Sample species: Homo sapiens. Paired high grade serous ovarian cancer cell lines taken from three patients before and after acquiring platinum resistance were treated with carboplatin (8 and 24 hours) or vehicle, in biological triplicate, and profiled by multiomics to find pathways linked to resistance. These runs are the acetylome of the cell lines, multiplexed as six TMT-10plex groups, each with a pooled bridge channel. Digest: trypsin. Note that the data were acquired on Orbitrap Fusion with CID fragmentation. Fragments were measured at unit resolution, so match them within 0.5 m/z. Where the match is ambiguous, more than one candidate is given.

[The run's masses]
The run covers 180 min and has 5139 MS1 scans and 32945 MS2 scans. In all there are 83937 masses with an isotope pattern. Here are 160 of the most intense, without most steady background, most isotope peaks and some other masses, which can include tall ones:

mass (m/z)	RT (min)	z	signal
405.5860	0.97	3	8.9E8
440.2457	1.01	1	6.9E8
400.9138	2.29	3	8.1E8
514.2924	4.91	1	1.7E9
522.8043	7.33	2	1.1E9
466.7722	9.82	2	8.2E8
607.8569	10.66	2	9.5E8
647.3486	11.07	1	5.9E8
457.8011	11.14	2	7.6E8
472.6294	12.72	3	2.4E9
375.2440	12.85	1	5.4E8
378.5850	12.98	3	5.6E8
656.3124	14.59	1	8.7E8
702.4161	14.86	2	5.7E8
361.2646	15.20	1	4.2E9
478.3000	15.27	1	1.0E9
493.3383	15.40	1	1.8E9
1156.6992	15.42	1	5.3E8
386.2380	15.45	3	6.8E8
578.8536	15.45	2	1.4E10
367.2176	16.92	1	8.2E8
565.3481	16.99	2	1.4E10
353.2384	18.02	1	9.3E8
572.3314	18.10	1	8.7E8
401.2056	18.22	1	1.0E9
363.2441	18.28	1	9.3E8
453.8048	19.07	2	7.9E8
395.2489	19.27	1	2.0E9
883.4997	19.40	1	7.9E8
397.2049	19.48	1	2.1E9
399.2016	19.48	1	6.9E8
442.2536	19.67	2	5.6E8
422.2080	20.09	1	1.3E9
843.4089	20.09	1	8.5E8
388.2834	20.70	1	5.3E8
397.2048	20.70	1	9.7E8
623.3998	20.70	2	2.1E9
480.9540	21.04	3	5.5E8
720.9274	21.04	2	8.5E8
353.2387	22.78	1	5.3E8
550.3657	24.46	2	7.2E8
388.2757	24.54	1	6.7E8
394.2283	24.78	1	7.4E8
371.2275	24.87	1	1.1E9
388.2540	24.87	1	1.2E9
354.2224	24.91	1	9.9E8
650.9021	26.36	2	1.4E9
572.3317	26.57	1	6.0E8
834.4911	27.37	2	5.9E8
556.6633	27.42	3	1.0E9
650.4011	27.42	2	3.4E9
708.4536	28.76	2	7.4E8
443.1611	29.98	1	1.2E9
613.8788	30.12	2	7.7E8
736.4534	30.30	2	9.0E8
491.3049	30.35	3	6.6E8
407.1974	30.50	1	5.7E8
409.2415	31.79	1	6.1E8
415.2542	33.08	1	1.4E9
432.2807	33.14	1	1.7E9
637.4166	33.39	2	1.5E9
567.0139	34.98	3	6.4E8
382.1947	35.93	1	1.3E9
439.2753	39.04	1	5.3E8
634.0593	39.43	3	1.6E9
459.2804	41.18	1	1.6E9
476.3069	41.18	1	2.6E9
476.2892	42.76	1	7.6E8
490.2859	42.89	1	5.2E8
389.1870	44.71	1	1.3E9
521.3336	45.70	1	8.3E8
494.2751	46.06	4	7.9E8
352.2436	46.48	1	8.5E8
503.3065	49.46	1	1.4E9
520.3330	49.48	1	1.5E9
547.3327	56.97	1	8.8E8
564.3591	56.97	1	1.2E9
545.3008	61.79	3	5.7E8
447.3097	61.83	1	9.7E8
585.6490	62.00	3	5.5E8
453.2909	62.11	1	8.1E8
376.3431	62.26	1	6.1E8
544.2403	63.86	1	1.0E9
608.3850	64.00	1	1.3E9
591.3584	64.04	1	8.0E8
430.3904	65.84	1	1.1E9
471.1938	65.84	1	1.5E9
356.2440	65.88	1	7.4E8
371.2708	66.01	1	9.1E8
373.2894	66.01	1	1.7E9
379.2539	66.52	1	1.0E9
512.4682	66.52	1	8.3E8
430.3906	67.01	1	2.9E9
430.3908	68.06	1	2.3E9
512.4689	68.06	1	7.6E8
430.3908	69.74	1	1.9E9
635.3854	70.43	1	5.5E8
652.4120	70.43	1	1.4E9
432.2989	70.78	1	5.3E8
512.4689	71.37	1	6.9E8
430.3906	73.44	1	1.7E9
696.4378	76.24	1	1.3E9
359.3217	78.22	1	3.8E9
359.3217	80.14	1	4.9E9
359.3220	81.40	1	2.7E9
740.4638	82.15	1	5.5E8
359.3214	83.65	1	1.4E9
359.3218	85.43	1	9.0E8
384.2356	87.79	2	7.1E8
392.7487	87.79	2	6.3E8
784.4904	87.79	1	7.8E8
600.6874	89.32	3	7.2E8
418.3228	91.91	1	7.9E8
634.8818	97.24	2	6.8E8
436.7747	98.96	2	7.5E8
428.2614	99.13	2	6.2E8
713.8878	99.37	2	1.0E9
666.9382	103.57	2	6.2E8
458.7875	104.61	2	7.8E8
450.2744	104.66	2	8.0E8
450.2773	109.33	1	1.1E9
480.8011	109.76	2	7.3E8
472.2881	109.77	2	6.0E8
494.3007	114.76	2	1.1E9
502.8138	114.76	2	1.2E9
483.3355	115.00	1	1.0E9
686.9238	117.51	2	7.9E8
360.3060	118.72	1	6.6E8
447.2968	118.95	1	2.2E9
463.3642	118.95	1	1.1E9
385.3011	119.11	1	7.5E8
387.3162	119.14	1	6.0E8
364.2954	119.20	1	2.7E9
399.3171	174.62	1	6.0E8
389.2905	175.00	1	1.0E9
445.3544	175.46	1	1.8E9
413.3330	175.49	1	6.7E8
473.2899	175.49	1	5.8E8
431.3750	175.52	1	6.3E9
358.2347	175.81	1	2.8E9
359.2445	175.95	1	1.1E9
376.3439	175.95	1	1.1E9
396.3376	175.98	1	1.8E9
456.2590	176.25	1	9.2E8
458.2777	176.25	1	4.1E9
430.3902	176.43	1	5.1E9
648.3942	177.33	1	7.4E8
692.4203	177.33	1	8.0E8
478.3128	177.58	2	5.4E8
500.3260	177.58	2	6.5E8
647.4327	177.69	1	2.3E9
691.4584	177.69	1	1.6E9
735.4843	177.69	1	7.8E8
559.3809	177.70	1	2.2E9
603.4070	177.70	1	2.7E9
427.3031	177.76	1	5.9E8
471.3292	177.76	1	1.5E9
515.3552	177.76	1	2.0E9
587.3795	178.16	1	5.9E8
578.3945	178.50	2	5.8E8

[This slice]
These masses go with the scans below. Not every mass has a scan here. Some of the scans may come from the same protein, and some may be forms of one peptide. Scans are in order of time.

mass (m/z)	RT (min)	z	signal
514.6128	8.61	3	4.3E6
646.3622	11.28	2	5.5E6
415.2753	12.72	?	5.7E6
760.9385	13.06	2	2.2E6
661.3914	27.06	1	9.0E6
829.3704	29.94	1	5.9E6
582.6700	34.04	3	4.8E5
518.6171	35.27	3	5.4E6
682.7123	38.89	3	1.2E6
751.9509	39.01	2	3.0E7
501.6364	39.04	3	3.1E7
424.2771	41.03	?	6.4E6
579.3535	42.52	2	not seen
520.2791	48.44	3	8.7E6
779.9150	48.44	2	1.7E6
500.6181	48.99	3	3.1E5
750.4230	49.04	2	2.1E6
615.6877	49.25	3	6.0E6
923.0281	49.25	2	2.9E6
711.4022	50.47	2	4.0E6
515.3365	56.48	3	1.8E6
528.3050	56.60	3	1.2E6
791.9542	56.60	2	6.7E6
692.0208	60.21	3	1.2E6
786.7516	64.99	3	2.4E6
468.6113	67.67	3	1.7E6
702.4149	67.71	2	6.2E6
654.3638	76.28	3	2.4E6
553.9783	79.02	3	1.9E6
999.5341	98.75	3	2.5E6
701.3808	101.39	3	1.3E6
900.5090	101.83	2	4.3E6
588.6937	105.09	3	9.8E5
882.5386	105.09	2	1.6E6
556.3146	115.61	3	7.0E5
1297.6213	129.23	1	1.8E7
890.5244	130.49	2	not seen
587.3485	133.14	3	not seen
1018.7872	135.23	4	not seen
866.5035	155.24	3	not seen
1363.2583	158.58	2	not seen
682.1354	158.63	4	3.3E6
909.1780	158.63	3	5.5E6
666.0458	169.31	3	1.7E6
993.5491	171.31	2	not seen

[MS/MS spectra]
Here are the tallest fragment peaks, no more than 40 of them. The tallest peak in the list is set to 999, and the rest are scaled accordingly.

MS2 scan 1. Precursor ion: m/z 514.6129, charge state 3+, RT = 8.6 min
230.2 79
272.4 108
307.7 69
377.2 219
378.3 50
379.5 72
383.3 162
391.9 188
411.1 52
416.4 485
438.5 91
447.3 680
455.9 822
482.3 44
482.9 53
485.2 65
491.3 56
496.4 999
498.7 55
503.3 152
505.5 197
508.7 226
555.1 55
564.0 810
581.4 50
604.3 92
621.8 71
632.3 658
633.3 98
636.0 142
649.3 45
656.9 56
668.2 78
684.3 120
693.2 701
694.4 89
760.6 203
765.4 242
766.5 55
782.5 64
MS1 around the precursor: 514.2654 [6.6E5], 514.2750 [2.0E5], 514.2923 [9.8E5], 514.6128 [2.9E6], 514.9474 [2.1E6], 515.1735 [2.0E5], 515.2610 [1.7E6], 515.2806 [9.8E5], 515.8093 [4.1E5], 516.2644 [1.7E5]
Fragment ions: y2 272.4, y6 782.5, y6²⁺ 391.9, y7²⁺ 455.9, y9²⁺ 564.0, y10²⁺ 621.8, b2 416.4, b3 503.3, b4 632.3, b5 760.6, b9²⁺ 636.0, b10²⁺ 684.3, parent-H2O³⁺ 508.7, b4 M+1 633.3
Call: (+229.16)-ADSEQPSK(+42.01)RPR
Confidence: very high
Protein: Deoxynucleoside triphosphate triphosphohydrolase SAMHD1 (SAMHD1, Q9Y3Z3)

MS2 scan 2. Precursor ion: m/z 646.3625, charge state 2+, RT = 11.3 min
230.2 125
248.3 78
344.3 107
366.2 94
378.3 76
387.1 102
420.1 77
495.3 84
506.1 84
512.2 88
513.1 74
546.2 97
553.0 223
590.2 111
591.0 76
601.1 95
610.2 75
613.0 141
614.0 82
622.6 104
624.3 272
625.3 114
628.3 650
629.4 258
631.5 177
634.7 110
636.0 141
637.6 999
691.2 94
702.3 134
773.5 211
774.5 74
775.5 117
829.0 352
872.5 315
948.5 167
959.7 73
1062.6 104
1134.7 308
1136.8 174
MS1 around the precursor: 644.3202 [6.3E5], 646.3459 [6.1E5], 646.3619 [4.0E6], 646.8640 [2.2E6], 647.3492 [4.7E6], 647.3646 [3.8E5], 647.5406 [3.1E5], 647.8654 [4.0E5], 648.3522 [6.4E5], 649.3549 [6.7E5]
Fragment ions: y4 420.1, y6 590.2, y9 948.5, b1 344.3, b4 702.3, b5 773.5, b6 872.5, b7 959.7, b5-H2O²⁺ 378.3, parent-H2O²⁺ 637.6, b5 M+1 774.5
Call: (+229.16)-NSK(+42.01)TAVSASR
Confidence: very high
Protein: Double-strand break repair protein MRE11 (MRE11, P49959)

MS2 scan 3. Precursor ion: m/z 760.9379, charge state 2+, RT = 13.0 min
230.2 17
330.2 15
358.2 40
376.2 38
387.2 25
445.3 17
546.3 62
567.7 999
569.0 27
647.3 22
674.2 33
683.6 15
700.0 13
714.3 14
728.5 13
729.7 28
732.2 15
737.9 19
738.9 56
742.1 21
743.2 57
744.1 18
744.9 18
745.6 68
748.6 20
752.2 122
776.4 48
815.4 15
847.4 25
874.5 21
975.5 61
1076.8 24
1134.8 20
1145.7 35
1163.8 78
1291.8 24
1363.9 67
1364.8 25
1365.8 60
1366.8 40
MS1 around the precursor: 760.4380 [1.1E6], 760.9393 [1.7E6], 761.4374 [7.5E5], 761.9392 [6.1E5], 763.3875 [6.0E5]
Fragment ions: y1 376.2, y3 674.2, y4 745.6, y5 874.5, y7 1076.8, y8 1163.8, b2 445.3, b4 647.3, b5 776.4, b6 847.4, parent-H2O²⁺ 752.2
Call: (+229.16)-QSTTEAQK(+42.01)K(+229.16)
Confidence: very high
Protein: Nuclear mitotic apparatus protein 1 (NUMA1, Q14980)

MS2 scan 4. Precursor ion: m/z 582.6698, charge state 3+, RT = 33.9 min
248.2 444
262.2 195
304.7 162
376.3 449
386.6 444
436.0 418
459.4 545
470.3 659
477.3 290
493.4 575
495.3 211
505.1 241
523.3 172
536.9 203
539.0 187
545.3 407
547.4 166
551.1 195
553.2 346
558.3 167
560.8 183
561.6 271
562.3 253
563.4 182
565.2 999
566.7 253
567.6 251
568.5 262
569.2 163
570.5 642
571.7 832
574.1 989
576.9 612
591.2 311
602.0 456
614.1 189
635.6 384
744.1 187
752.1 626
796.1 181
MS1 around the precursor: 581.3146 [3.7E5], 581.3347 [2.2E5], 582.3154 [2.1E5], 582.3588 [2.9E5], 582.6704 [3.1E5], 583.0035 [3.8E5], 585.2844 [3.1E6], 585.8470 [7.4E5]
Fragment ions: y1 376.3, y2 477.3, y3 591.2, b2 495.3, b2²⁺ 248.2, b3²⁺ 304.7, b5²⁺ 436.0, b6²⁺ 493.4, b8²⁺ 635.6, parent-H2O³⁺ 576.9
Call: (+229.16)-QHLYVDK(+42.01)NTK(+229.16)
Confidence: very high
Protein: Succinate--CoA ligase [ADP/GDP-forming] subunit alpha, mitochondrial (SUCLG1, P53597)

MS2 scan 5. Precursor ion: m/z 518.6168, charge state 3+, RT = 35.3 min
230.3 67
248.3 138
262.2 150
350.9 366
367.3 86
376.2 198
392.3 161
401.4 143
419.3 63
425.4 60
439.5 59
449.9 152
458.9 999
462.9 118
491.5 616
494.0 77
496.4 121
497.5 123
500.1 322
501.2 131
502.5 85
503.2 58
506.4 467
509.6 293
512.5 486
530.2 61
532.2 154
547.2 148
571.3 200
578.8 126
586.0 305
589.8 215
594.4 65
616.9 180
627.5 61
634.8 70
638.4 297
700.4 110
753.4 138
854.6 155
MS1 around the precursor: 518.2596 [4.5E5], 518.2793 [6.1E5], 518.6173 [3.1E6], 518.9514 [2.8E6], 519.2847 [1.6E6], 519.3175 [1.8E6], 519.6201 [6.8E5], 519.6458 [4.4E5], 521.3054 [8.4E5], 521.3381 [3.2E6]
Fragment ions: y1 376.2, y2 491.5, y3 638.4, y4 753.4, y5 854.6, y7²⁺ 594.4, b1 367.3, b2 530.2, b3 700.4, b3²⁺ 350.9, b4²⁺ 401.4, b5²⁺ 458.9, b6²⁺ 532.2, b7²⁺ 589.8, b4-H2O²⁺ 392.3, b5-H2O²⁺ 449.9
Call: (+229.16)-HYK(+42.01)TDFDK(+229.16)
Confidence: very high
Protein: Isocitrate dehydrogenase [NADP], mitochondrial (IDH2, P48735)

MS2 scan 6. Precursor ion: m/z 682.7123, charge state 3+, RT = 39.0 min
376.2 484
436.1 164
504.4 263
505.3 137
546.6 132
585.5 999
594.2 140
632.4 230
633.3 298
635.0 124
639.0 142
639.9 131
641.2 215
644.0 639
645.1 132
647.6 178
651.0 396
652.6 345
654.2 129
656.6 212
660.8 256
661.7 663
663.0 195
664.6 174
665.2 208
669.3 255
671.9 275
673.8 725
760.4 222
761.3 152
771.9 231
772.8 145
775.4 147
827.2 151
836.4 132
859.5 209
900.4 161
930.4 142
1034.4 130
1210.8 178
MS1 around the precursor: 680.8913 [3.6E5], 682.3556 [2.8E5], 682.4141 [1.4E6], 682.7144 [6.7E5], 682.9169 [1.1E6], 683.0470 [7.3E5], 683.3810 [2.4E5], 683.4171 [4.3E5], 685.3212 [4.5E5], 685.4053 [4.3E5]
Fragment ions: y1 376.2, y2 504.4, y3 632.4, y4 760.4, y5 859.5, b7 930.4, b10²⁺ 644.0, b12²⁺ 771.9, b13²⁺ 836.4, b10-H2O²⁺ 635.0, b9-H2O²⁺ or y8-H2O²⁺ 585.5, b9²⁺ or y8²⁺ 594.2
Call: (+229.16)-LADSDQASK(+42.01)VQQQK(+229.16)
Confidence: very high
Protein: Nuclear mitotic apparatus protein 1 (NUMA1, Q14980)

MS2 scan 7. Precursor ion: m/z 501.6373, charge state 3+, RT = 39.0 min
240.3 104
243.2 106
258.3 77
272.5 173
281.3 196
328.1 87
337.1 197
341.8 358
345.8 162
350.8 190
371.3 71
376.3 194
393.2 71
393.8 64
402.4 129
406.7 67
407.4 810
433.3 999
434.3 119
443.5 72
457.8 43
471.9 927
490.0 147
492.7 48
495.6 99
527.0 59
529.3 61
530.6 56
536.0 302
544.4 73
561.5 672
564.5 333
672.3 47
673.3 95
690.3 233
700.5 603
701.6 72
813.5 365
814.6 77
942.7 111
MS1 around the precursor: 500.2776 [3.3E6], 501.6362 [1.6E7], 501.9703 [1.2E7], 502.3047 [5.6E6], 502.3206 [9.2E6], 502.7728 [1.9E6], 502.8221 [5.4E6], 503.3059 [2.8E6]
Fragment ions: y1 376.3, y2 433.3, y3 561.5, y3²⁺ 281.3, y4 690.3, y4²⁺ 345.8, y5²⁺ 402.4, b3 443.5, b5 700.5, b5²⁺ 350.8, b6 813.5, b6²⁺ 407.4, b7 942.7, b7²⁺ 471.9, b8²⁺ 536.0, b9²⁺ 564.5, y3-NH3 544.4, y4-NH3 673.3, y5-H2O²⁺ 393.2, b5-H2O²⁺ 341.8, b8-H2O²⁺ 527.0, parent-H2O³⁺ 495.6, y2 M+1 434.3, b5 M+1 701.6, b6 M+1 814.6
Call: (+229.16)-AAASK(+42.01)LEQGK(+229.16)
Confidence: very high
Protein: General transcription factor IIF subunit 1 (GTF2F1, P35269)

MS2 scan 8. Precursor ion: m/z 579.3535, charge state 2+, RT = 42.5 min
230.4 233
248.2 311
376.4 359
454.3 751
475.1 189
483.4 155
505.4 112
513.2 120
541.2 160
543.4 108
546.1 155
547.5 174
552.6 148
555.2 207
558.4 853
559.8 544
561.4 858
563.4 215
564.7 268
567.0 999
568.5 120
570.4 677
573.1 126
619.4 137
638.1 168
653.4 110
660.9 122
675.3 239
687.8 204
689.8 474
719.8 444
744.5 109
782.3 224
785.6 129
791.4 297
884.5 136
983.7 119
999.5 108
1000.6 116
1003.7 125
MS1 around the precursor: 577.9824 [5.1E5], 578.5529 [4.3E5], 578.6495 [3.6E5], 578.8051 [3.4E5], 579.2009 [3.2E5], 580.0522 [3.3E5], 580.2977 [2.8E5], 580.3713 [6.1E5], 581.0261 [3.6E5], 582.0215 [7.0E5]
Fragment ions: y7 791.4, b2 454.3, b3 567.0, b4 638.1, b6 884.5, parent-H2O²⁺ 570.4
Call: (+229.16)-HSLAFVVR
Confidence: very high
Protein: Ribosomal protein uL30-like (RPL7L1, Q6DKI1)

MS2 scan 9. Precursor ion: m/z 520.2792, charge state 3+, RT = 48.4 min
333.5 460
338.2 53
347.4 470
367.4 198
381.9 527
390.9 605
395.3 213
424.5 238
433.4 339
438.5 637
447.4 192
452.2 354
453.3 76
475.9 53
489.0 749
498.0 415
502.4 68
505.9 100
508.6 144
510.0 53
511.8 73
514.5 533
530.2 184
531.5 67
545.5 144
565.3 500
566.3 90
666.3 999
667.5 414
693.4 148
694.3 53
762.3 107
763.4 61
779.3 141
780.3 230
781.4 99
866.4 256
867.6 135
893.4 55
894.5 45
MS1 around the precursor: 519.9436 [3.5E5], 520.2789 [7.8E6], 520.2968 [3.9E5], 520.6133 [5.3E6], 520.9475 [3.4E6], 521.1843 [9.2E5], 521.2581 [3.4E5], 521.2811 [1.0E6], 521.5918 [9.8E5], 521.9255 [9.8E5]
Fragment ions: y2 338.2, y3 452.2, y4 565.3, y5 666.3, y5²⁺ 333.5, y6 779.3, y7 866.4, b2 530.2, b3 693.4, b3²⁺ 347.4, b4 780.3, b5 893.4, b5²⁺ 447.4, b6²⁺ 498.0, b7-H2O²⁺ 545.5, a2 502.4, b4-H2O or y6-NH3 762.3, parent-H2O³⁺ 514.5, y3 M+1 453.3, y4 M+1 566.3, b3 M+1 694.3, b4 M+1 781.4, y7 M+1 867.6
Call: (+229.16)-HYYSITINYR
Confidence: very high
Protein: 26S proteasome non-ATPase regulatory subunit 14 (PSMD14, O00487)

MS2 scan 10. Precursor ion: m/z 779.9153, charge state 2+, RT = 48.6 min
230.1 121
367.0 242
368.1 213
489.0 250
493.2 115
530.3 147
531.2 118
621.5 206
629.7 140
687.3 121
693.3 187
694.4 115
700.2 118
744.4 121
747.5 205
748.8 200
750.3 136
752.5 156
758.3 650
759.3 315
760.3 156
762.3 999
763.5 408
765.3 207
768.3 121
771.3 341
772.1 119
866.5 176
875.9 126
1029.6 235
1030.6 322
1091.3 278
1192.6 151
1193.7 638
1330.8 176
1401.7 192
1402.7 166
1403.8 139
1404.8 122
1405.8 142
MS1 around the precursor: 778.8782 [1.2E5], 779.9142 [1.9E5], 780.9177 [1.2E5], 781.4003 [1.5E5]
Same neutral mass as scan 9, at another charge and at about the same time. Recurring here: scan 9's b2, b3 and y7.
Fragment ions: y7 866.5, y8 1029.6, y9 1192.6, b1 367.0, b2 530.3, b3 693.3, b4-H2O 762.3, b4-H2O M+1 763.5
Call: (+229.16)-HYYSITINYR
Confidence: high
Protein: 26S proteasome non-ATPase regulatory subunit 14 (PSMD14, O00487)

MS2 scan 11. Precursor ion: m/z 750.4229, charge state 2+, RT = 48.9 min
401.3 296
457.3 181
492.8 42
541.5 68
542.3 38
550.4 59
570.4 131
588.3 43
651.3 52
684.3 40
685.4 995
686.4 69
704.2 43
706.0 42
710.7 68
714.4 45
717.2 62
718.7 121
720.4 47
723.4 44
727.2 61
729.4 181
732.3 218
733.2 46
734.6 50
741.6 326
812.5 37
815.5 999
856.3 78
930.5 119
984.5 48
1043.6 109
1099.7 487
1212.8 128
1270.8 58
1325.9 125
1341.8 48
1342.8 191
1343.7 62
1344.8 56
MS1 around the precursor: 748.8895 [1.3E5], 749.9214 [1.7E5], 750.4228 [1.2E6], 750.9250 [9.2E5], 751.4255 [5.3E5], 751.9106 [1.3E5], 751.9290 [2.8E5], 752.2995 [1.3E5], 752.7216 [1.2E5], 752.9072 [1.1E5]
Fragment ions: y3 401.3, y7 815.5, y8 930.5, y9 1043.6, b2 457.3, b3 570.4, b4 685.4, b7 984.5, b7²⁺ 492.8, b8 1099.7, b8²⁺ 550.4, b9 1212.8, b10 1325.9, a5 714.4, parent-H2O²⁺ 741.6, b4 M+1 686.4
Call: (+229.16)-GK(+42.01)LDGNQDLIR
Confidence: very high
Protein: Isocitrate dehydrogenase [NADP], mitochondrial (IDH2, P48735)

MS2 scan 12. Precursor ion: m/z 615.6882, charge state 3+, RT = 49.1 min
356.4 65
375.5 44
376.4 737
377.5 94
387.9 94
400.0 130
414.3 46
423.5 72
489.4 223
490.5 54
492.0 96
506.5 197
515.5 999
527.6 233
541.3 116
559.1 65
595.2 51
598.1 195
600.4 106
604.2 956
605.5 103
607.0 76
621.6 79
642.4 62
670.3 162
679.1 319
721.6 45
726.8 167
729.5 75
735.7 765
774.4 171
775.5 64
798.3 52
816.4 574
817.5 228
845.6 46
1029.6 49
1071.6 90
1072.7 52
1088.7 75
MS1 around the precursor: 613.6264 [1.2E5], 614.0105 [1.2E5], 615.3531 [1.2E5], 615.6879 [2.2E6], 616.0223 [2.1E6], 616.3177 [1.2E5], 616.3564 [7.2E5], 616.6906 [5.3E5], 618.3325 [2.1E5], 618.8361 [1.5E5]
Fragment ions: y1 376.4, y2 489.4, y3 604.2, y4 774.4, y4²⁺ 387.9, y5 845.6, y5²⁺ 423.5, y7 1029.6, y7²⁺ 515.5, y8²⁺ 559.1, b2 414.3, b5 642.4, b6 729.5, b7 816.4, b10 1071.6, b11²⁺ 621.6, b12²⁺ 679.1, b13²⁺ 735.7, y7-H2O²⁺ 506.5, b7-H2O 798.3, b7-H2O²⁺ 400.0, b9-H2O²⁺ 492.0, b10-H2O²⁺ 527.6, b12-NH3²⁺ or b12-H2O²⁺ 670.3, b13-H2O²⁺ or b13-NH3²⁺ 726.8, y1 M+1 377.5, y2 M+1 490.5, y4 M+1 775.5, b7 M+1 817.5, b10 M+1 1072.7
Call: (+229.16)-ALGGNSSPSAK(+42.01)DIK(+229.16)
Confidence: very high
Protein: Large ribosomal subunit protein P2 (RPLP2, P05387)

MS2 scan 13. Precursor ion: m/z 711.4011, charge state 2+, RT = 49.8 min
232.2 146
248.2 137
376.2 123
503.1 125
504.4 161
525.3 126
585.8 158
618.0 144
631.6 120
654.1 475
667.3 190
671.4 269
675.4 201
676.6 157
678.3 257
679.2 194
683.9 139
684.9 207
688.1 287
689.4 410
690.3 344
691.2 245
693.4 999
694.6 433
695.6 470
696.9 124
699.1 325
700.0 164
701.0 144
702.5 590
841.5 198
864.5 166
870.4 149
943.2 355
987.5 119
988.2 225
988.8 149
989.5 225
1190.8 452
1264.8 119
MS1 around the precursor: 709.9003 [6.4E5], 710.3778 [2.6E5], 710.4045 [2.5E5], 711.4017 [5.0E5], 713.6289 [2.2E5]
Fragment ions: y2 232.2, y6²⁺ 376.2, y7 864.5, b4 671.4, b5 841.5, b8 1190.8, parent-H2O²⁺ 702.5
Call: (+229.16)-NTILK(+42.01)AYDGR
Confidence: high
Protein: Isocitrate dehydrogenase [NADP], mitochondrial (IDH2, P48735)

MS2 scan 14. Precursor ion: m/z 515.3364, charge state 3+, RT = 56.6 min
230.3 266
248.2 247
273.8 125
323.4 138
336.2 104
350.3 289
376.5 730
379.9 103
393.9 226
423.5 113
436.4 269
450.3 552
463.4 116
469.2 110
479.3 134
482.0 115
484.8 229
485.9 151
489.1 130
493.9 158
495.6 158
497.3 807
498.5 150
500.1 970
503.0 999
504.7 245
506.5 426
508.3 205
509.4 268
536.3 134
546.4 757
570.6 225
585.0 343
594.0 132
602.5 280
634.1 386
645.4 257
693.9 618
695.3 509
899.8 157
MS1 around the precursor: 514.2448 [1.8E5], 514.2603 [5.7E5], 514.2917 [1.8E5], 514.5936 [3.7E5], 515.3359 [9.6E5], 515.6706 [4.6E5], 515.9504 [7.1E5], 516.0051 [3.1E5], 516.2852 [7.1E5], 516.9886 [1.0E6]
Fragment ions: y1 376.5, y2 546.4, y2²⁺ 273.8, y3 645.4, y3²⁺ 323.4, y4²⁺ 379.9, y5²⁺ 423.5, b3 570.6, b4²⁺ 350.3, b5²⁺ 393.9, b6 899.8, b6²⁺ 450.3, b7²⁺ 500.1, b8²⁺ 585.0
Call: (+229.16)-RAIESLVK(+42.01)K(+229.16)
Confidence: very high
Protein: Mothers against decapentaplegic homolog 4 (SMAD4, Q13485)

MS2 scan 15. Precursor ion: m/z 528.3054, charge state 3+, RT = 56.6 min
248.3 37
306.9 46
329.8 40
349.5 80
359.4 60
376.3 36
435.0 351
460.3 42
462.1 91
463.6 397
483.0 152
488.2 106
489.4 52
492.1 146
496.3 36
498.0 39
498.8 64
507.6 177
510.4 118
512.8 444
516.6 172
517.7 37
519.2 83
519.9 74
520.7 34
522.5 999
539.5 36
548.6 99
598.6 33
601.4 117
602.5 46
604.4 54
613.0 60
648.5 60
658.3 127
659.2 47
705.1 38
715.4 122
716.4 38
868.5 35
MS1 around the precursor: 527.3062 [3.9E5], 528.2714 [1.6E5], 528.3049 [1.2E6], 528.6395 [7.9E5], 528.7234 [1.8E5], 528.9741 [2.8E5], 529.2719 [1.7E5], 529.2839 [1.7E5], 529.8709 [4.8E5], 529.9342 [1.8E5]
Fragment ions: y3 359.4, y4 488.2, y5 601.4, y7 868.5, y7²⁺ 435.0, y8²⁺ 463.6, b2 460.3, b4 658.3, b5 715.4, b7²⁺ 492.1, b8²⁺ 548.6, b9²⁺ 613.0, b10²⁺ 648.5, b11²⁺ 705.1, b7-H2O²⁺ 483.0, parent-H2O³⁺ 522.5, y5 M+1 602.5, b4 M+1 659.2, b5 M+1 716.4
Call: (+229.16)-TEPTGPK(+42.01)LEALR
Confidence: very high
Protein: Nuclear mitotic apparatus protein 1 (NUMA1, Q14980)

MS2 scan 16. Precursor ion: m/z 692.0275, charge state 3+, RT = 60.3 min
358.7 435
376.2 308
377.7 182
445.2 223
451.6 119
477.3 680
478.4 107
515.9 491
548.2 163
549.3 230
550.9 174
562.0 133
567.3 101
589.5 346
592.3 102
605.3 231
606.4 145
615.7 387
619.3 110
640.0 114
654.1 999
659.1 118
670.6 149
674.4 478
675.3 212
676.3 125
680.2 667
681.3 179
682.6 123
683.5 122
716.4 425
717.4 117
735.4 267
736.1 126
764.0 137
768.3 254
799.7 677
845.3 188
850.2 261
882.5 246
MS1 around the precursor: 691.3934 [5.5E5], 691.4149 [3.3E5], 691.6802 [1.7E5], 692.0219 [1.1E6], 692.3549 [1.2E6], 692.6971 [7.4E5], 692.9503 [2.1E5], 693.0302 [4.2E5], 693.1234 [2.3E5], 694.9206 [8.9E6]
Fragment ions: y1 376.2, y2 477.3, y3 548.2, y4 619.3, y5 716.4, y5²⁺ 358.7, b7 845.3, b11²⁺ 680.2, b13²⁺ 764.0, b14²⁺ 799.7, b10²⁺ or y9²⁺ 615.7, y2 M+1 478.4, y5 M+1 717.4
Call: (+42.01)-METSALK(+42.01)QQEQPAATK(+229.16)
Confidence: very high
Protein: Replication factor C subunit 5 (RFC5, P40937)

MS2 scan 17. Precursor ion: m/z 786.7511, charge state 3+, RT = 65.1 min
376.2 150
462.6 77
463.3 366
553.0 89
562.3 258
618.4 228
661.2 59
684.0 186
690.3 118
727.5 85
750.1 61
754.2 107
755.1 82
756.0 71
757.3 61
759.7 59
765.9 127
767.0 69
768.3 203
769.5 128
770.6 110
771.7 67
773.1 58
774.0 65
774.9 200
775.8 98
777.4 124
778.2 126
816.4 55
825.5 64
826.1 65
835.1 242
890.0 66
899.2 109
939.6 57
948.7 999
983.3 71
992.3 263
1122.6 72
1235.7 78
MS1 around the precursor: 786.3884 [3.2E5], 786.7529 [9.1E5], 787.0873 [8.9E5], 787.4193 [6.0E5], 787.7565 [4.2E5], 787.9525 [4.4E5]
Fragment ions: y1 376.2, y2 463.3, y4 690.3, y5 777.4, b5 778.2, b8 1122.6, b9 1235.7, b9²⁺ 618.4, b10²⁺ 684.0, b11²⁺ 727.5, b13²⁺ 835.1, b14²⁺ 899.2, b15²⁺ 948.7, y13-H2O²⁺ 825.5, b14-H2O²⁺ 890.0, b15-H2O²⁺ 939.6, b16²⁺ or y7 992.3
Call: (+229.16)-WSSTSSSK(+42.01)IMSQSQVSK(+229.16)
Confidence: very high
Protein: Double-strand break repair protein MRE11 (MRE11, P49959)

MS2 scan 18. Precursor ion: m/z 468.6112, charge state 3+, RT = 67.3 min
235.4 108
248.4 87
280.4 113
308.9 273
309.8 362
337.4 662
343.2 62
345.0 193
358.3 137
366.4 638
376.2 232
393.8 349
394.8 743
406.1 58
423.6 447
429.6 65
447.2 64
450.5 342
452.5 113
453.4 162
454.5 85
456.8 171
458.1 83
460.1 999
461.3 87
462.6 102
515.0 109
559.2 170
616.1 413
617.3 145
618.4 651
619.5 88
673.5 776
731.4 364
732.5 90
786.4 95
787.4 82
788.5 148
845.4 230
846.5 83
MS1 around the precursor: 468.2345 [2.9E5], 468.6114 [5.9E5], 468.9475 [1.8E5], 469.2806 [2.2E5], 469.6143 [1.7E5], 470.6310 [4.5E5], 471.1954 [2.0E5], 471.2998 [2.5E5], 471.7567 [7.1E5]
Fragment ions: y2 345.0, y3 460.1, y4 559.2, y4²⁺ 280.4, y5 616.1, y5²⁺ 308.9, y6 673.5, y6²⁺ 337.4, y7 786.4, y7²⁺ 393.8, b1 358.3, b3 618.4, b4 731.4, b5 788.5, b5²⁺ 394.8, b6 845.4, b6²⁺ 423.6, parent-H2O³⁺ 462.6, y5 M+1 617.3, b3 M+1 619.5, b4 M+1 732.5, b6 M+1 846.5
Call: (+229.16)-QIFLGGVDK(+42.01)R
Confidence: very high
Protein: ADP/ATP translocase 2 (SLC25A5, P05141)

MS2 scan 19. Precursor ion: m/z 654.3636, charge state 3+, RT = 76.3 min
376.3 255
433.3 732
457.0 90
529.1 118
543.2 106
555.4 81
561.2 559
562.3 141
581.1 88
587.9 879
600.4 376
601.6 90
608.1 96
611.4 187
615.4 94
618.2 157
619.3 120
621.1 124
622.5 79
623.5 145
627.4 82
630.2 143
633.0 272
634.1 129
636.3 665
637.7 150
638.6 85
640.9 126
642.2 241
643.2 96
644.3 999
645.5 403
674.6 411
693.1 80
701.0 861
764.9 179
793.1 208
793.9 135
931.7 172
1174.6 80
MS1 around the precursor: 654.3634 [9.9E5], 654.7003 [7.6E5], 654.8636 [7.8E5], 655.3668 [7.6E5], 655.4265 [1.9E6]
Fragment ions: y1 376.3, y2 433.3, y3 561.2, y4 674.6, b7 1174.6, b7²⁺ 587.9, b8²⁺ 644.3, b9²⁺ 701.0, b10²⁺ 764.9, y3 M+1 562.3
Call: (+229.16)-C(+57.02)LEEK(+42.01)NEILQGK(+229.16)
Confidence: very high
Protein: Nuclear mitotic apparatus protein 1 (NUMA1, Q14980)

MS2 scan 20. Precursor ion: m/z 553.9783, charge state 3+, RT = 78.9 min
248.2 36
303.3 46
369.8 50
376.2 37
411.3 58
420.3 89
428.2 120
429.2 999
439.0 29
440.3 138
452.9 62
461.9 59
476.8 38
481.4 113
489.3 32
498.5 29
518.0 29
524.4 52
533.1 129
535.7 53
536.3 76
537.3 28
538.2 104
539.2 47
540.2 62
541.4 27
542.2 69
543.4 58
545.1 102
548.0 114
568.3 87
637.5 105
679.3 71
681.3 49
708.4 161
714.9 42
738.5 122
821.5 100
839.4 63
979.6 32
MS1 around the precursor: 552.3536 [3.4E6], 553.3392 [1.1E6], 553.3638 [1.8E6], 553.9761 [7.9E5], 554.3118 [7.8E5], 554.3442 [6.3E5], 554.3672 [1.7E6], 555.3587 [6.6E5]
Fragment ions: y3 303.3, y4 440.3, y5 568.3, y6 681.3, y7 738.5, y7²⁺ 369.8, y8 839.4, y8²⁺ 420.3, y9²⁺ 476.8, b2 524.4, b3 637.5, b4 708.4, b5 821.5, b6²⁺ 461.9, b7 979.6, b10²⁺ 679.3, b11²⁺ 714.9, b6-H2O²⁺ 452.9, b7-H2O²⁺ 481.4, parent-H2O³⁺ 548.0
Call: (+229.16)-MYIALTGLQHAGR
Confidence: very high
Protein: Complex I assembly factor ACAD9, mitochondrial (ACAD9, Q9H845)

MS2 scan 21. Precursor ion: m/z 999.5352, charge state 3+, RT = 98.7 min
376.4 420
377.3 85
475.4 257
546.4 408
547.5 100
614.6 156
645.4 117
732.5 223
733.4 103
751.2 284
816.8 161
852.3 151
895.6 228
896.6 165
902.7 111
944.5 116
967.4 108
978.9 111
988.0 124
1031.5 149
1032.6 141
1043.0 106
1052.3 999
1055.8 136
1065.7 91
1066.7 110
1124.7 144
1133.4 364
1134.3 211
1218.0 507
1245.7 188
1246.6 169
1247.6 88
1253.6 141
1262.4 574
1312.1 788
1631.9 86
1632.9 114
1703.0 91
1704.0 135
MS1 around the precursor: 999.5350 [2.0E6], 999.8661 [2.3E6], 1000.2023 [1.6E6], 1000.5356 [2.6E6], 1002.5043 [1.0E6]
Fragment ions: y1 376.4, y2 475.4, y3 546.4, y4 645.4, y5 732.5, y6 895.6, y7 1065.7, b7 1031.5, b9 1245.7, b13 1631.9, b13²⁺ 816.8, b14 1703.0, b14²⁺ 852.3, b15²⁺ 902.7, b18²⁺ 1133.4, b17-NH3²⁺ or b17-H2O²⁺ 1043.0, y1 M+1 377.3, y3 M+1 547.5, y5 M+1 733.4, y6 M+1 896.6, b9 M+1 1246.6
Call: (+229.16)-DQTDDQVTIDSALATQK(+42.01)YSVAVK(+229.16)
Confidence: very high
Protein: Isocitrate dehydrogenase [NADP], mitochondrial (IDH2, P48735)

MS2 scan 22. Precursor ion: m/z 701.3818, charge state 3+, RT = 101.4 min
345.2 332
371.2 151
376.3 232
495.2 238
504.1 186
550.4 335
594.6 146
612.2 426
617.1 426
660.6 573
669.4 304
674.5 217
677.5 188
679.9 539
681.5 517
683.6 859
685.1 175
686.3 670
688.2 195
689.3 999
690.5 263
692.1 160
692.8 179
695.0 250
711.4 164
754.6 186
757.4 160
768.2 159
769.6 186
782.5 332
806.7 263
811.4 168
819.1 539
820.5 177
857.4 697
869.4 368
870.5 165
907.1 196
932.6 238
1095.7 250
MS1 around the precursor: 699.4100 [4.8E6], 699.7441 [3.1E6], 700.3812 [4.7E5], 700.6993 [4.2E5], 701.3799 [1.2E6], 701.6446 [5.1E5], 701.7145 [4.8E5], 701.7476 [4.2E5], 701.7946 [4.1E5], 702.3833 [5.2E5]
Fragment ions: y1 376.3, y3 550.4, y4 681.5, y5 782.5, y6 869.4, y7²⁺ 504.1, b6 932.6, b7 1095.7, b8²⁺ 617.1, b9²⁺ 660.6, b10²⁺ 711.4, y6 M+1 870.5
Call: (+229.16)-MTMLLLYHSTMSSK(+229.16) as its M+1 isotope
Confidence: very high
Protein: Nuclear mitotic apparatus protein 1 (NUMA1, Q14980)

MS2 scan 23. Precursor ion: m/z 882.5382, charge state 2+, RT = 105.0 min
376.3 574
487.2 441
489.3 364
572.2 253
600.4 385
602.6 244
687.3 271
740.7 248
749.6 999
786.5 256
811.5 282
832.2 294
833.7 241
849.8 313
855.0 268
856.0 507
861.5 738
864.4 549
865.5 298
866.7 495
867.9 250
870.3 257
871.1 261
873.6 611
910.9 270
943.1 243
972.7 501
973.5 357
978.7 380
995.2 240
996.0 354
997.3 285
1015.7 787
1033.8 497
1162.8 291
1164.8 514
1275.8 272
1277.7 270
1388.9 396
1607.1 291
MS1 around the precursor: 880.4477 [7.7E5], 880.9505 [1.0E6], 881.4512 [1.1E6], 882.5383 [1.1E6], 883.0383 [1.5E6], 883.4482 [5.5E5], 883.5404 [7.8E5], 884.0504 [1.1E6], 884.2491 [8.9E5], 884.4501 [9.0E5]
Fragment ions: y1 376.3, y2 489.3, y3 602.6, y4 749.6, y5 864.4, y6 978.7, y8 1164.8, y9 1277.7, b2 487.2, b3 600.4, b4 687.3, b5 786.5, b7 1015.7, b8 1162.8, b9 1275.8, b10 1388.9, a3 572.2, parent-H2O²⁺ 873.6, y5 M+1 865.5
Call: (+229.16)-SK(+42.01)ISVNDFIIK(+229.16)
Confidence: very high
Protein: Dihydrolipoyllysine-residue acetyltransferase component of pyruvate dehydrogenase complex, mitochondrial (DLAT, P10515)

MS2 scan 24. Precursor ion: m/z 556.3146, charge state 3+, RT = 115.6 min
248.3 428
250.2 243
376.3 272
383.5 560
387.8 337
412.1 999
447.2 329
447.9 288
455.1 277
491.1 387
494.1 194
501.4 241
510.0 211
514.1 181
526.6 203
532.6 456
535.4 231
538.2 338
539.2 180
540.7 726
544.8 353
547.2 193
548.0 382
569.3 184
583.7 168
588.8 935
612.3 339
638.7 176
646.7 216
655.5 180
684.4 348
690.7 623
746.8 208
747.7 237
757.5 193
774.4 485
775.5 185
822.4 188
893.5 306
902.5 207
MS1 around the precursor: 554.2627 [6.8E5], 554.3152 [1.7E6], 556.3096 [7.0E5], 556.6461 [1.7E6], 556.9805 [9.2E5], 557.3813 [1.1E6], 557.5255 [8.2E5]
Fragment ions: y4 501.4, y6 774.4, y6²⁺ 387.8, y8 902.5, y11²⁺ 684.4, b4²⁺ 383.5, b5 822.4, b5²⁺ 412.1, b6 893.5, b6²⁺ 447.2, b7²⁺ 540.7, b8²⁺ 583.7, b10²⁺ 690.7, b11²⁺ 746.8, y6 M+1 775.5
Call: (+229.16)-AFFK(+42.01)GAWSNVLR
Confidence: very high
Protein: ADP/ATP translocase 2 (SLC25A5, P05141) (or a close relative)

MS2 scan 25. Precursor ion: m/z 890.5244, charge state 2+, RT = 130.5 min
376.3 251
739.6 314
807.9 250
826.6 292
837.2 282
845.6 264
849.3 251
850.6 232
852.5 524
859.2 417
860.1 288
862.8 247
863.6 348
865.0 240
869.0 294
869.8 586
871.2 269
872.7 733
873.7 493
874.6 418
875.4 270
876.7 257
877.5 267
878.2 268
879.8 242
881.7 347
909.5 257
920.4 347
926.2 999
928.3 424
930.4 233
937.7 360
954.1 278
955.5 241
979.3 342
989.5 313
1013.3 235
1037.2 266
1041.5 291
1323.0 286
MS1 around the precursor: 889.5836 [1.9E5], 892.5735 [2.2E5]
Fragment ions: y1 376.3, y4 739.6, y5 852.5, b5 928.3, b6 1041.5, parent-H2O²⁺ 881.7
Call: (+229.16)-IDWNK(+42.01)ILSYK(+229.16)
Confidence: high
Protein: F-actin-capping protein subunit alpha-2 (CAPZA2, P47755) (or a close relative)

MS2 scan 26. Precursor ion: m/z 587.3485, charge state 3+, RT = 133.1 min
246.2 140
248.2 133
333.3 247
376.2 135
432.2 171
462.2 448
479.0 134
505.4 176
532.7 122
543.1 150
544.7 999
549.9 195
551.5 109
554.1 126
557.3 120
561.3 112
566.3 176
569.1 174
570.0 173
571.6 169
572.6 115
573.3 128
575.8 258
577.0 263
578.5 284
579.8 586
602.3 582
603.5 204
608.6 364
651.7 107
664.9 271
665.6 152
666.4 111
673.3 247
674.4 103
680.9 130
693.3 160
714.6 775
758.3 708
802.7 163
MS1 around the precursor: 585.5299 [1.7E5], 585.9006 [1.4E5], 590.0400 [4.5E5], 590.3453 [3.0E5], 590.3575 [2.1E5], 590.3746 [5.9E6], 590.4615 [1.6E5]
Fragment ions: y2 246.2, y4 432.2, y6 602.3, y7 673.3, b9²⁺ 544.7, b10²⁺ 579.8, b11²⁺ 608.6, b12²⁺ 664.9, b13²⁺ 714.6, b14²⁺ 758.3, b8-H2O²⁺ 479.0, y7 M+1 674.4
Call: (+229.16)-MGVITVSGLAGLVSAR
Confidence: high
Protein: MICOS complex subunit MIC27 (APOOL, Q6UXV4)

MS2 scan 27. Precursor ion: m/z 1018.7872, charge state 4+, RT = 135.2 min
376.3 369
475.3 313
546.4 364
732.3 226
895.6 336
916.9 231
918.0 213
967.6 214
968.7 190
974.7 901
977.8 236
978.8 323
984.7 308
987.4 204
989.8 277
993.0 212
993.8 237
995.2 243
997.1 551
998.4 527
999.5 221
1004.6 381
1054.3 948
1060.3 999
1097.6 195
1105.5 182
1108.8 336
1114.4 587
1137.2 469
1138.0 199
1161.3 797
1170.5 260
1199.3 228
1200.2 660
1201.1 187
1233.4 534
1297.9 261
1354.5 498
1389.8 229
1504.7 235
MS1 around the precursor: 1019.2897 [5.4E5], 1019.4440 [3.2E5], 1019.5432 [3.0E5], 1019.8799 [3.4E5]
Relative to scan 21, the neutral mass is about 1075.54 Da heavier. Recurring here: scan 21's y1, y2, y3, y5 and y6. Shifted by that mass, divided by the ion's charge: that scan's b13²⁺ to 1354.5 (b22²⁺ here), b14²⁺ to 1389.8 (b23²⁺ here).
Fragment ions: y1 376.3, y2 475.3, y3 546.4, y5 732.3, y6 895.6, y18²⁺ 1097.6, b15²⁺ 1004.6, b16²⁺ 1054.3, b18²⁺ 1161.3, b21²⁺ 1297.9, b22²⁺ 1354.5, b23²⁺ 1389.8, b25²⁺ 1504.7, b26³⁺ 1060.3, b27³⁺ 1114.4, b30³⁺ 1200.2, b31³⁺ 1233.4
Call: (+229.16)-YFDLGLPNRDQTDDQVTIDSALATQK(+42.01)YSVAVK(+229.16)
Confidence: high
Protein: Isocitrate dehydrogenase [NADP], mitochondrial (IDH2, P48735)

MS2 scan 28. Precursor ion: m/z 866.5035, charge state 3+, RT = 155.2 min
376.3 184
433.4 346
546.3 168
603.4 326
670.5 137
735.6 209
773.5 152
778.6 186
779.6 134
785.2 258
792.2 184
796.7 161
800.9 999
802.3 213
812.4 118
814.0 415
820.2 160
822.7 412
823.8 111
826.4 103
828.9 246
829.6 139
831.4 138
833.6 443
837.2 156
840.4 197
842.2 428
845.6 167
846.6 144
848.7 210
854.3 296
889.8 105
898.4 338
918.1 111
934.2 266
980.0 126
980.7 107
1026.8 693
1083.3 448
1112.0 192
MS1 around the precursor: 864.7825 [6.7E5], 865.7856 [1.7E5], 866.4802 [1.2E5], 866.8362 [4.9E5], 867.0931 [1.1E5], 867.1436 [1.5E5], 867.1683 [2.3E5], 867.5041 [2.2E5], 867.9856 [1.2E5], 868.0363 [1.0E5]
Fragment ions: y1 376.3, y2 433.4, y3 546.3, y4 603.4, y13²⁺ 828.9, b10²⁺ 670.5, b13²⁺ 842.2, b14²⁺ 898.4, b15²⁺ 934.2, b17²⁺ 1026.8, b18²⁺ 1083.3, b19²⁺ 1112.0
Call: (+229.16)-VISELNGK(+42.01)NIEDVIAQGIGK(+229.16)
Confidence: very high
Protein: Large ribosomal subunit protein P2 (RPLP2, P05387)

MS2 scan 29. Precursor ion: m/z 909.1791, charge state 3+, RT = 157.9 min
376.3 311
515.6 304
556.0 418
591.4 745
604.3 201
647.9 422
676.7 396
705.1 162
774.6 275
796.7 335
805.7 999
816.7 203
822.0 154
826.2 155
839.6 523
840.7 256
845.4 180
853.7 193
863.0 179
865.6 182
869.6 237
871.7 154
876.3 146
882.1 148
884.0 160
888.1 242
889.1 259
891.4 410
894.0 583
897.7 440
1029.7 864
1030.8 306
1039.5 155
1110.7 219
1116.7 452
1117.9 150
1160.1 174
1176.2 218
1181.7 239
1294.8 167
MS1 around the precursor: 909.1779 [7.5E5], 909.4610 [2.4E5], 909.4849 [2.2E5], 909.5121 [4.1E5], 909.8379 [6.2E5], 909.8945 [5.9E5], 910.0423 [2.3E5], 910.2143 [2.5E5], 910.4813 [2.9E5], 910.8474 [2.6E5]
Against scan 12, the neutral mass is about 880.47 Da heavier. Shared peaks include that scan's y1, y4 and y7. Moved by the same mass: scan 12's b2 to 1294.8 (b10 here).
Fragment ions: y1 376.3, y4 774.6, y7 1029.7, y8 1116.7, b7 1039.5, b8 1110.7, b9 1181.7, b9²⁺ 591.4, b10 1294.8, b10²⁺ 647.9, b11²⁺ 676.7, b12²⁺ 705.1, b14²⁺ 805.7, b16²⁺ 897.7, b14-H2O²⁺ 796.7, y7 M+1 1030.8
Call: (+229.16)-YVASYLLAALGGNSSPSAK(+42.01)DIK(+229.16)
Confidence: very high
Protein: Large ribosomal subunit protein P2 (RPLP2, P05387)

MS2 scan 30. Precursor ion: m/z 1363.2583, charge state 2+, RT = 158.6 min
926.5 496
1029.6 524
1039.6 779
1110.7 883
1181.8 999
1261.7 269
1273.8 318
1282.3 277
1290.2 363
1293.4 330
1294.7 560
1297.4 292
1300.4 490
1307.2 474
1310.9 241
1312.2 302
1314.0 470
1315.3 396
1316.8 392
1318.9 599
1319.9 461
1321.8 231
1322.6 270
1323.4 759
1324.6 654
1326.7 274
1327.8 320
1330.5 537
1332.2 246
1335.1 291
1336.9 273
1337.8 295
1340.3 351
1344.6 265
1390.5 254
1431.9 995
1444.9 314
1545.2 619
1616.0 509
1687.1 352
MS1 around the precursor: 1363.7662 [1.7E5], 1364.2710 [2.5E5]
The same neutral mass as scan 29, at another charge. Shared peaks include scan 29's b7, b8, b9, b10 and y7.
Fragment ions: y7 1029.6, y12 1431.9, y13 1545.2, y14 1616.0, y15 1687.1, b6 926.5, b7 1039.6, b8 1110.7, b9 1181.8, b10 1294.7
Call: (+229.16)-YVASYLLAALGGNSSPSAK(+42.01)DIK(+229.16)
Confidence: high
Protein: Large ribosomal subunit protein P2 (RPLP2, P05387)

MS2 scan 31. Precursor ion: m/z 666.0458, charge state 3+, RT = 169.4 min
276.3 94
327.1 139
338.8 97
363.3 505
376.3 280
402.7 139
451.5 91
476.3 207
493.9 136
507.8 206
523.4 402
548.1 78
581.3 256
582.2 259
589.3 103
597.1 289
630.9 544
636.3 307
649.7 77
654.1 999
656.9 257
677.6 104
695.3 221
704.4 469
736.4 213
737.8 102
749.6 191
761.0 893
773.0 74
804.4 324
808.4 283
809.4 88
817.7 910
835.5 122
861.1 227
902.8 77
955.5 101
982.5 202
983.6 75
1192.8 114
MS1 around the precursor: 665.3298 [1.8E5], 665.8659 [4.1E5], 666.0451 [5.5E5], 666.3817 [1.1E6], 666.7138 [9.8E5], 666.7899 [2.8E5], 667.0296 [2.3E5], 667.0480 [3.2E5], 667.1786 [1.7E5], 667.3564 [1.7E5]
Fragment ions: y2 276.3, y3 363.3, y4 476.3, y5 589.3, y6 736.4, y7 835.5, y8 982.5, y10 1192.8, y10²⁺ 597.1, b4²⁺ 338.8, b5 804.4, b5²⁺ 402.7, b6²⁺ 451.5, b7²⁺ 507.8, b8²⁺ 581.3, b9²⁺ 630.9, b10²⁺ 704.4, b11²⁺ 761.0, b12²⁺ 817.7, b13²⁺ 861.1, b12-H2O²⁺ 808.4, y8 M+1 983.6
Call: (+229.16)-NFGQQPIFVFLLSTR
Confidence: very high
Protein: Chromodomain-helicase-DNA-binding protein 1-like (CHD1L, Q86WJ1)

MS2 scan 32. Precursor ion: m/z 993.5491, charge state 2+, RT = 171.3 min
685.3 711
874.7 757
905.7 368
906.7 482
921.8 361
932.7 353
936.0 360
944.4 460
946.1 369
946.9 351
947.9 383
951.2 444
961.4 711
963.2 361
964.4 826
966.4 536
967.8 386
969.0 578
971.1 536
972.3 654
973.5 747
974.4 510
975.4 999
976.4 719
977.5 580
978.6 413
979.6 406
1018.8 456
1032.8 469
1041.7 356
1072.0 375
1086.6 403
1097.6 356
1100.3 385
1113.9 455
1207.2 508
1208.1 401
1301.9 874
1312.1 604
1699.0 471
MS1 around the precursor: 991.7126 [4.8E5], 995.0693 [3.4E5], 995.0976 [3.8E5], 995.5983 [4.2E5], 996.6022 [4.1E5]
Fragment ions: y11 1301.9, b7 1018.8, b13 1699.0
Call: (+229.16)-LINDSVFFLAAYDLR
Confidence: low
Protein: Tubulin-specific chaperone C (TBCC, Q15814), if the peptide is right

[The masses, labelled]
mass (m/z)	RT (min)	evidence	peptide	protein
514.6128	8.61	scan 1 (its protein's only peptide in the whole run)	(+229.16)-ADSEQPSK(+42.01)RPR	SAMHD1 (rests on one peptide)
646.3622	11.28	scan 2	(+229.16)-NSK(+42.01)TAVSASR	MRE11
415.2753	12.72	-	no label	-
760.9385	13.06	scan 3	(+229.16)-QSTTEAQK(+42.01)K(+229.16)	NUMA1
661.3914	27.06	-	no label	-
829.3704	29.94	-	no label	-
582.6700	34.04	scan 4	(+229.16)-QHLYVDK(+42.01)NTK(+229.16)	SUCLG1
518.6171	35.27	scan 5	(+229.16)-HYK(+42.01)TDFDK(+229.16)	IDH2
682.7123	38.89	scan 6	(+229.16)-LADSDQASK(+42.01)VQQQK(+229.16)	NUMA1
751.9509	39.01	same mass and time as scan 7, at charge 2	(+229.16)-AAASK(+42.01)LEQGK(+229.16)	GTF2F1
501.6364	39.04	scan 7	(+229.16)-AAASK(+42.01)LEQGK(+229.16)	GTF2F1
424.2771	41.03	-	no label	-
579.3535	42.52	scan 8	(+229.16)-HSLAFVVR	RPL7L1
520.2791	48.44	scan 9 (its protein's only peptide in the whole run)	(+229.16)-HYYSITINYR	PSMD14 (rests on one peptide)
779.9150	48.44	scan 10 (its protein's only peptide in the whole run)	(+229.16)-HYYSITINYR	PSMD14 (rests on one peptide)
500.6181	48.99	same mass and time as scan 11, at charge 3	(+229.16)-GK(+42.01)LDGNQDLIR	IDH2
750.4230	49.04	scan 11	(+229.16)-GK(+42.01)LDGNQDLIR	IDH2
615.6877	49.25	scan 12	(+229.16)-ALGGNSSPSAK(+42.01)DIK(+229.16)	RPLP2
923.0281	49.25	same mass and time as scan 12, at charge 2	(+229.16)-ALGGNSSPSAK(+42.01)DIK(+229.16)	RPLP2
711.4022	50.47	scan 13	(+229.16)-NTILK(+42.01)AYDGR	IDH2
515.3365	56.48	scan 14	(+229.16)-RAIESLVK(+42.01)K(+229.16)	SMAD4
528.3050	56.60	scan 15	(+229.16)-TEPTGPK(+42.01)LEALR	NUMA1
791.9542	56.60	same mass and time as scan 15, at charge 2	(+229.16)-TEPTGPK(+42.01)LEALR	NUMA1
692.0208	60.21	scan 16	(+42.01)-METSALK(+42.01)QQEQPAATK(+229.16)	RFC5
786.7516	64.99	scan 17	(+229.16)-WSSTSSSK(+42.01)IMSQSQVSK(+229.16)	MRE11
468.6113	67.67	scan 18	(+229.16)-QIFLGGVDK(+42.01)R	SLC25A5
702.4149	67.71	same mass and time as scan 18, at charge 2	(+229.16)-QIFLGGVDK(+42.01)R	SLC25A5
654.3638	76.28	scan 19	(+229.16)-C(+57.02)LEEK(+42.01)NEILQGK(+229.16)	NUMA1
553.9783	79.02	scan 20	(+229.16)-MYIALTGLQHAGR	ACAD9
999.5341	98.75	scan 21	(+229.16)-DQTDDQVTIDSALATQK(+42.01)YSVAVK(+229.16)	IDH2
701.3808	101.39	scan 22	(+229.16)-MTMLLLYHSTMSSK(+229.16) as its M+1 isotope	NUMA1
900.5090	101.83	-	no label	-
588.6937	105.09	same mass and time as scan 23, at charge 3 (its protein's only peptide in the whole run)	(+229.16)-SK(+42.01)ISVNDFIIK(+229.16)	DLAT (rests on one peptide)
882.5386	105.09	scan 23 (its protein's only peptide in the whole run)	(+229.16)-SK(+42.01)ISVNDFIIK(+229.16)	DLAT (rests on one peptide)
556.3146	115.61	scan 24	(+229.16)-AFFK(+42.01)GAWSNVLR	SLC25A5 (or a close relative)
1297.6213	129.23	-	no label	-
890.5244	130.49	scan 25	(+229.16)-IDWNK(+42.01)ILSYK(+229.16)	CAPZA2 (or a close relative)
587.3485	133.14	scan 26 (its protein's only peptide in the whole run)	(+229.16)-MGVITVSGLAGLVSAR	APOOL (rests on one peptide)
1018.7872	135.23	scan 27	(+229.16)-YFDLGLPNRDQTDDQVTIDSALATQK(+42.01)YSVAVK(+229.16)	IDH2
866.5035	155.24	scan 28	(+229.16)-VISELNGK(+42.01)NIEDVIAQGIGK(+229.16)	RPLP2
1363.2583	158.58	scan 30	(+229.16)-YVASYLLAALGGNSSPSAK(+42.01)DIK(+229.16)	RPLP2
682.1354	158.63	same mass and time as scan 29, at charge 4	(+229.16)-YVASYLLAALGGNSSPSAK(+42.01)DIK(+229.16)	RPLP2
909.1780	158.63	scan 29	(+229.16)-YVASYLLAALGGNSSPSAK(+42.01)DIK(+229.16)	RPLP2
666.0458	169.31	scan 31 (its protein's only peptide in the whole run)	(+229.16)-NFGQQPIFVFLLSTR	CHD1L (rests on one peptide)
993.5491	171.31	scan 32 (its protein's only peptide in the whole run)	(+229.16)-LINDSVFFLAAYDLR (uncertain)	TBCC, if the peptide is right (rests on one peptide)

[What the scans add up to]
- Scans 2 and 17: 2 peptides of Double-strand break repair protein MRE11 (MRE11, P49959). These scans cover residues 607-616 and 666-682 of its 708 residues.
- Scans 3, 6, 15, 19 and 22: 5 peptides of Nuclear mitotic apparatus protein 1 (NUMA1, Q14980). These scans cover residues 98-111, 375-386, 1115-1126, 1558-1571 and 2025-2033 of its 2115 residues.
- Scans 5, 11, 13, 21 and 27: 5 peptides of Isocitrate dehydrogenase [NADP], mitochondrial (IDH2, P48735). These scans cover residues 81-112, 252-261, 273-280 and 383-393 of its 452 residues.
- Scans 12, 28, 29 and 30: 3 peptides of Large ribosomal subunit protein P2 (RPLP2, P05387). These scans cover residues 3-24 and 42-61 of its 115 residues.
- Scans 18 and 24: 2 peptides of ADP/ATP translocase 2 (SLC25A5, P05141). These scans cover residues 97-106 and 269-280 of its 298 residues. 1 of the peptides could also come from a close relative.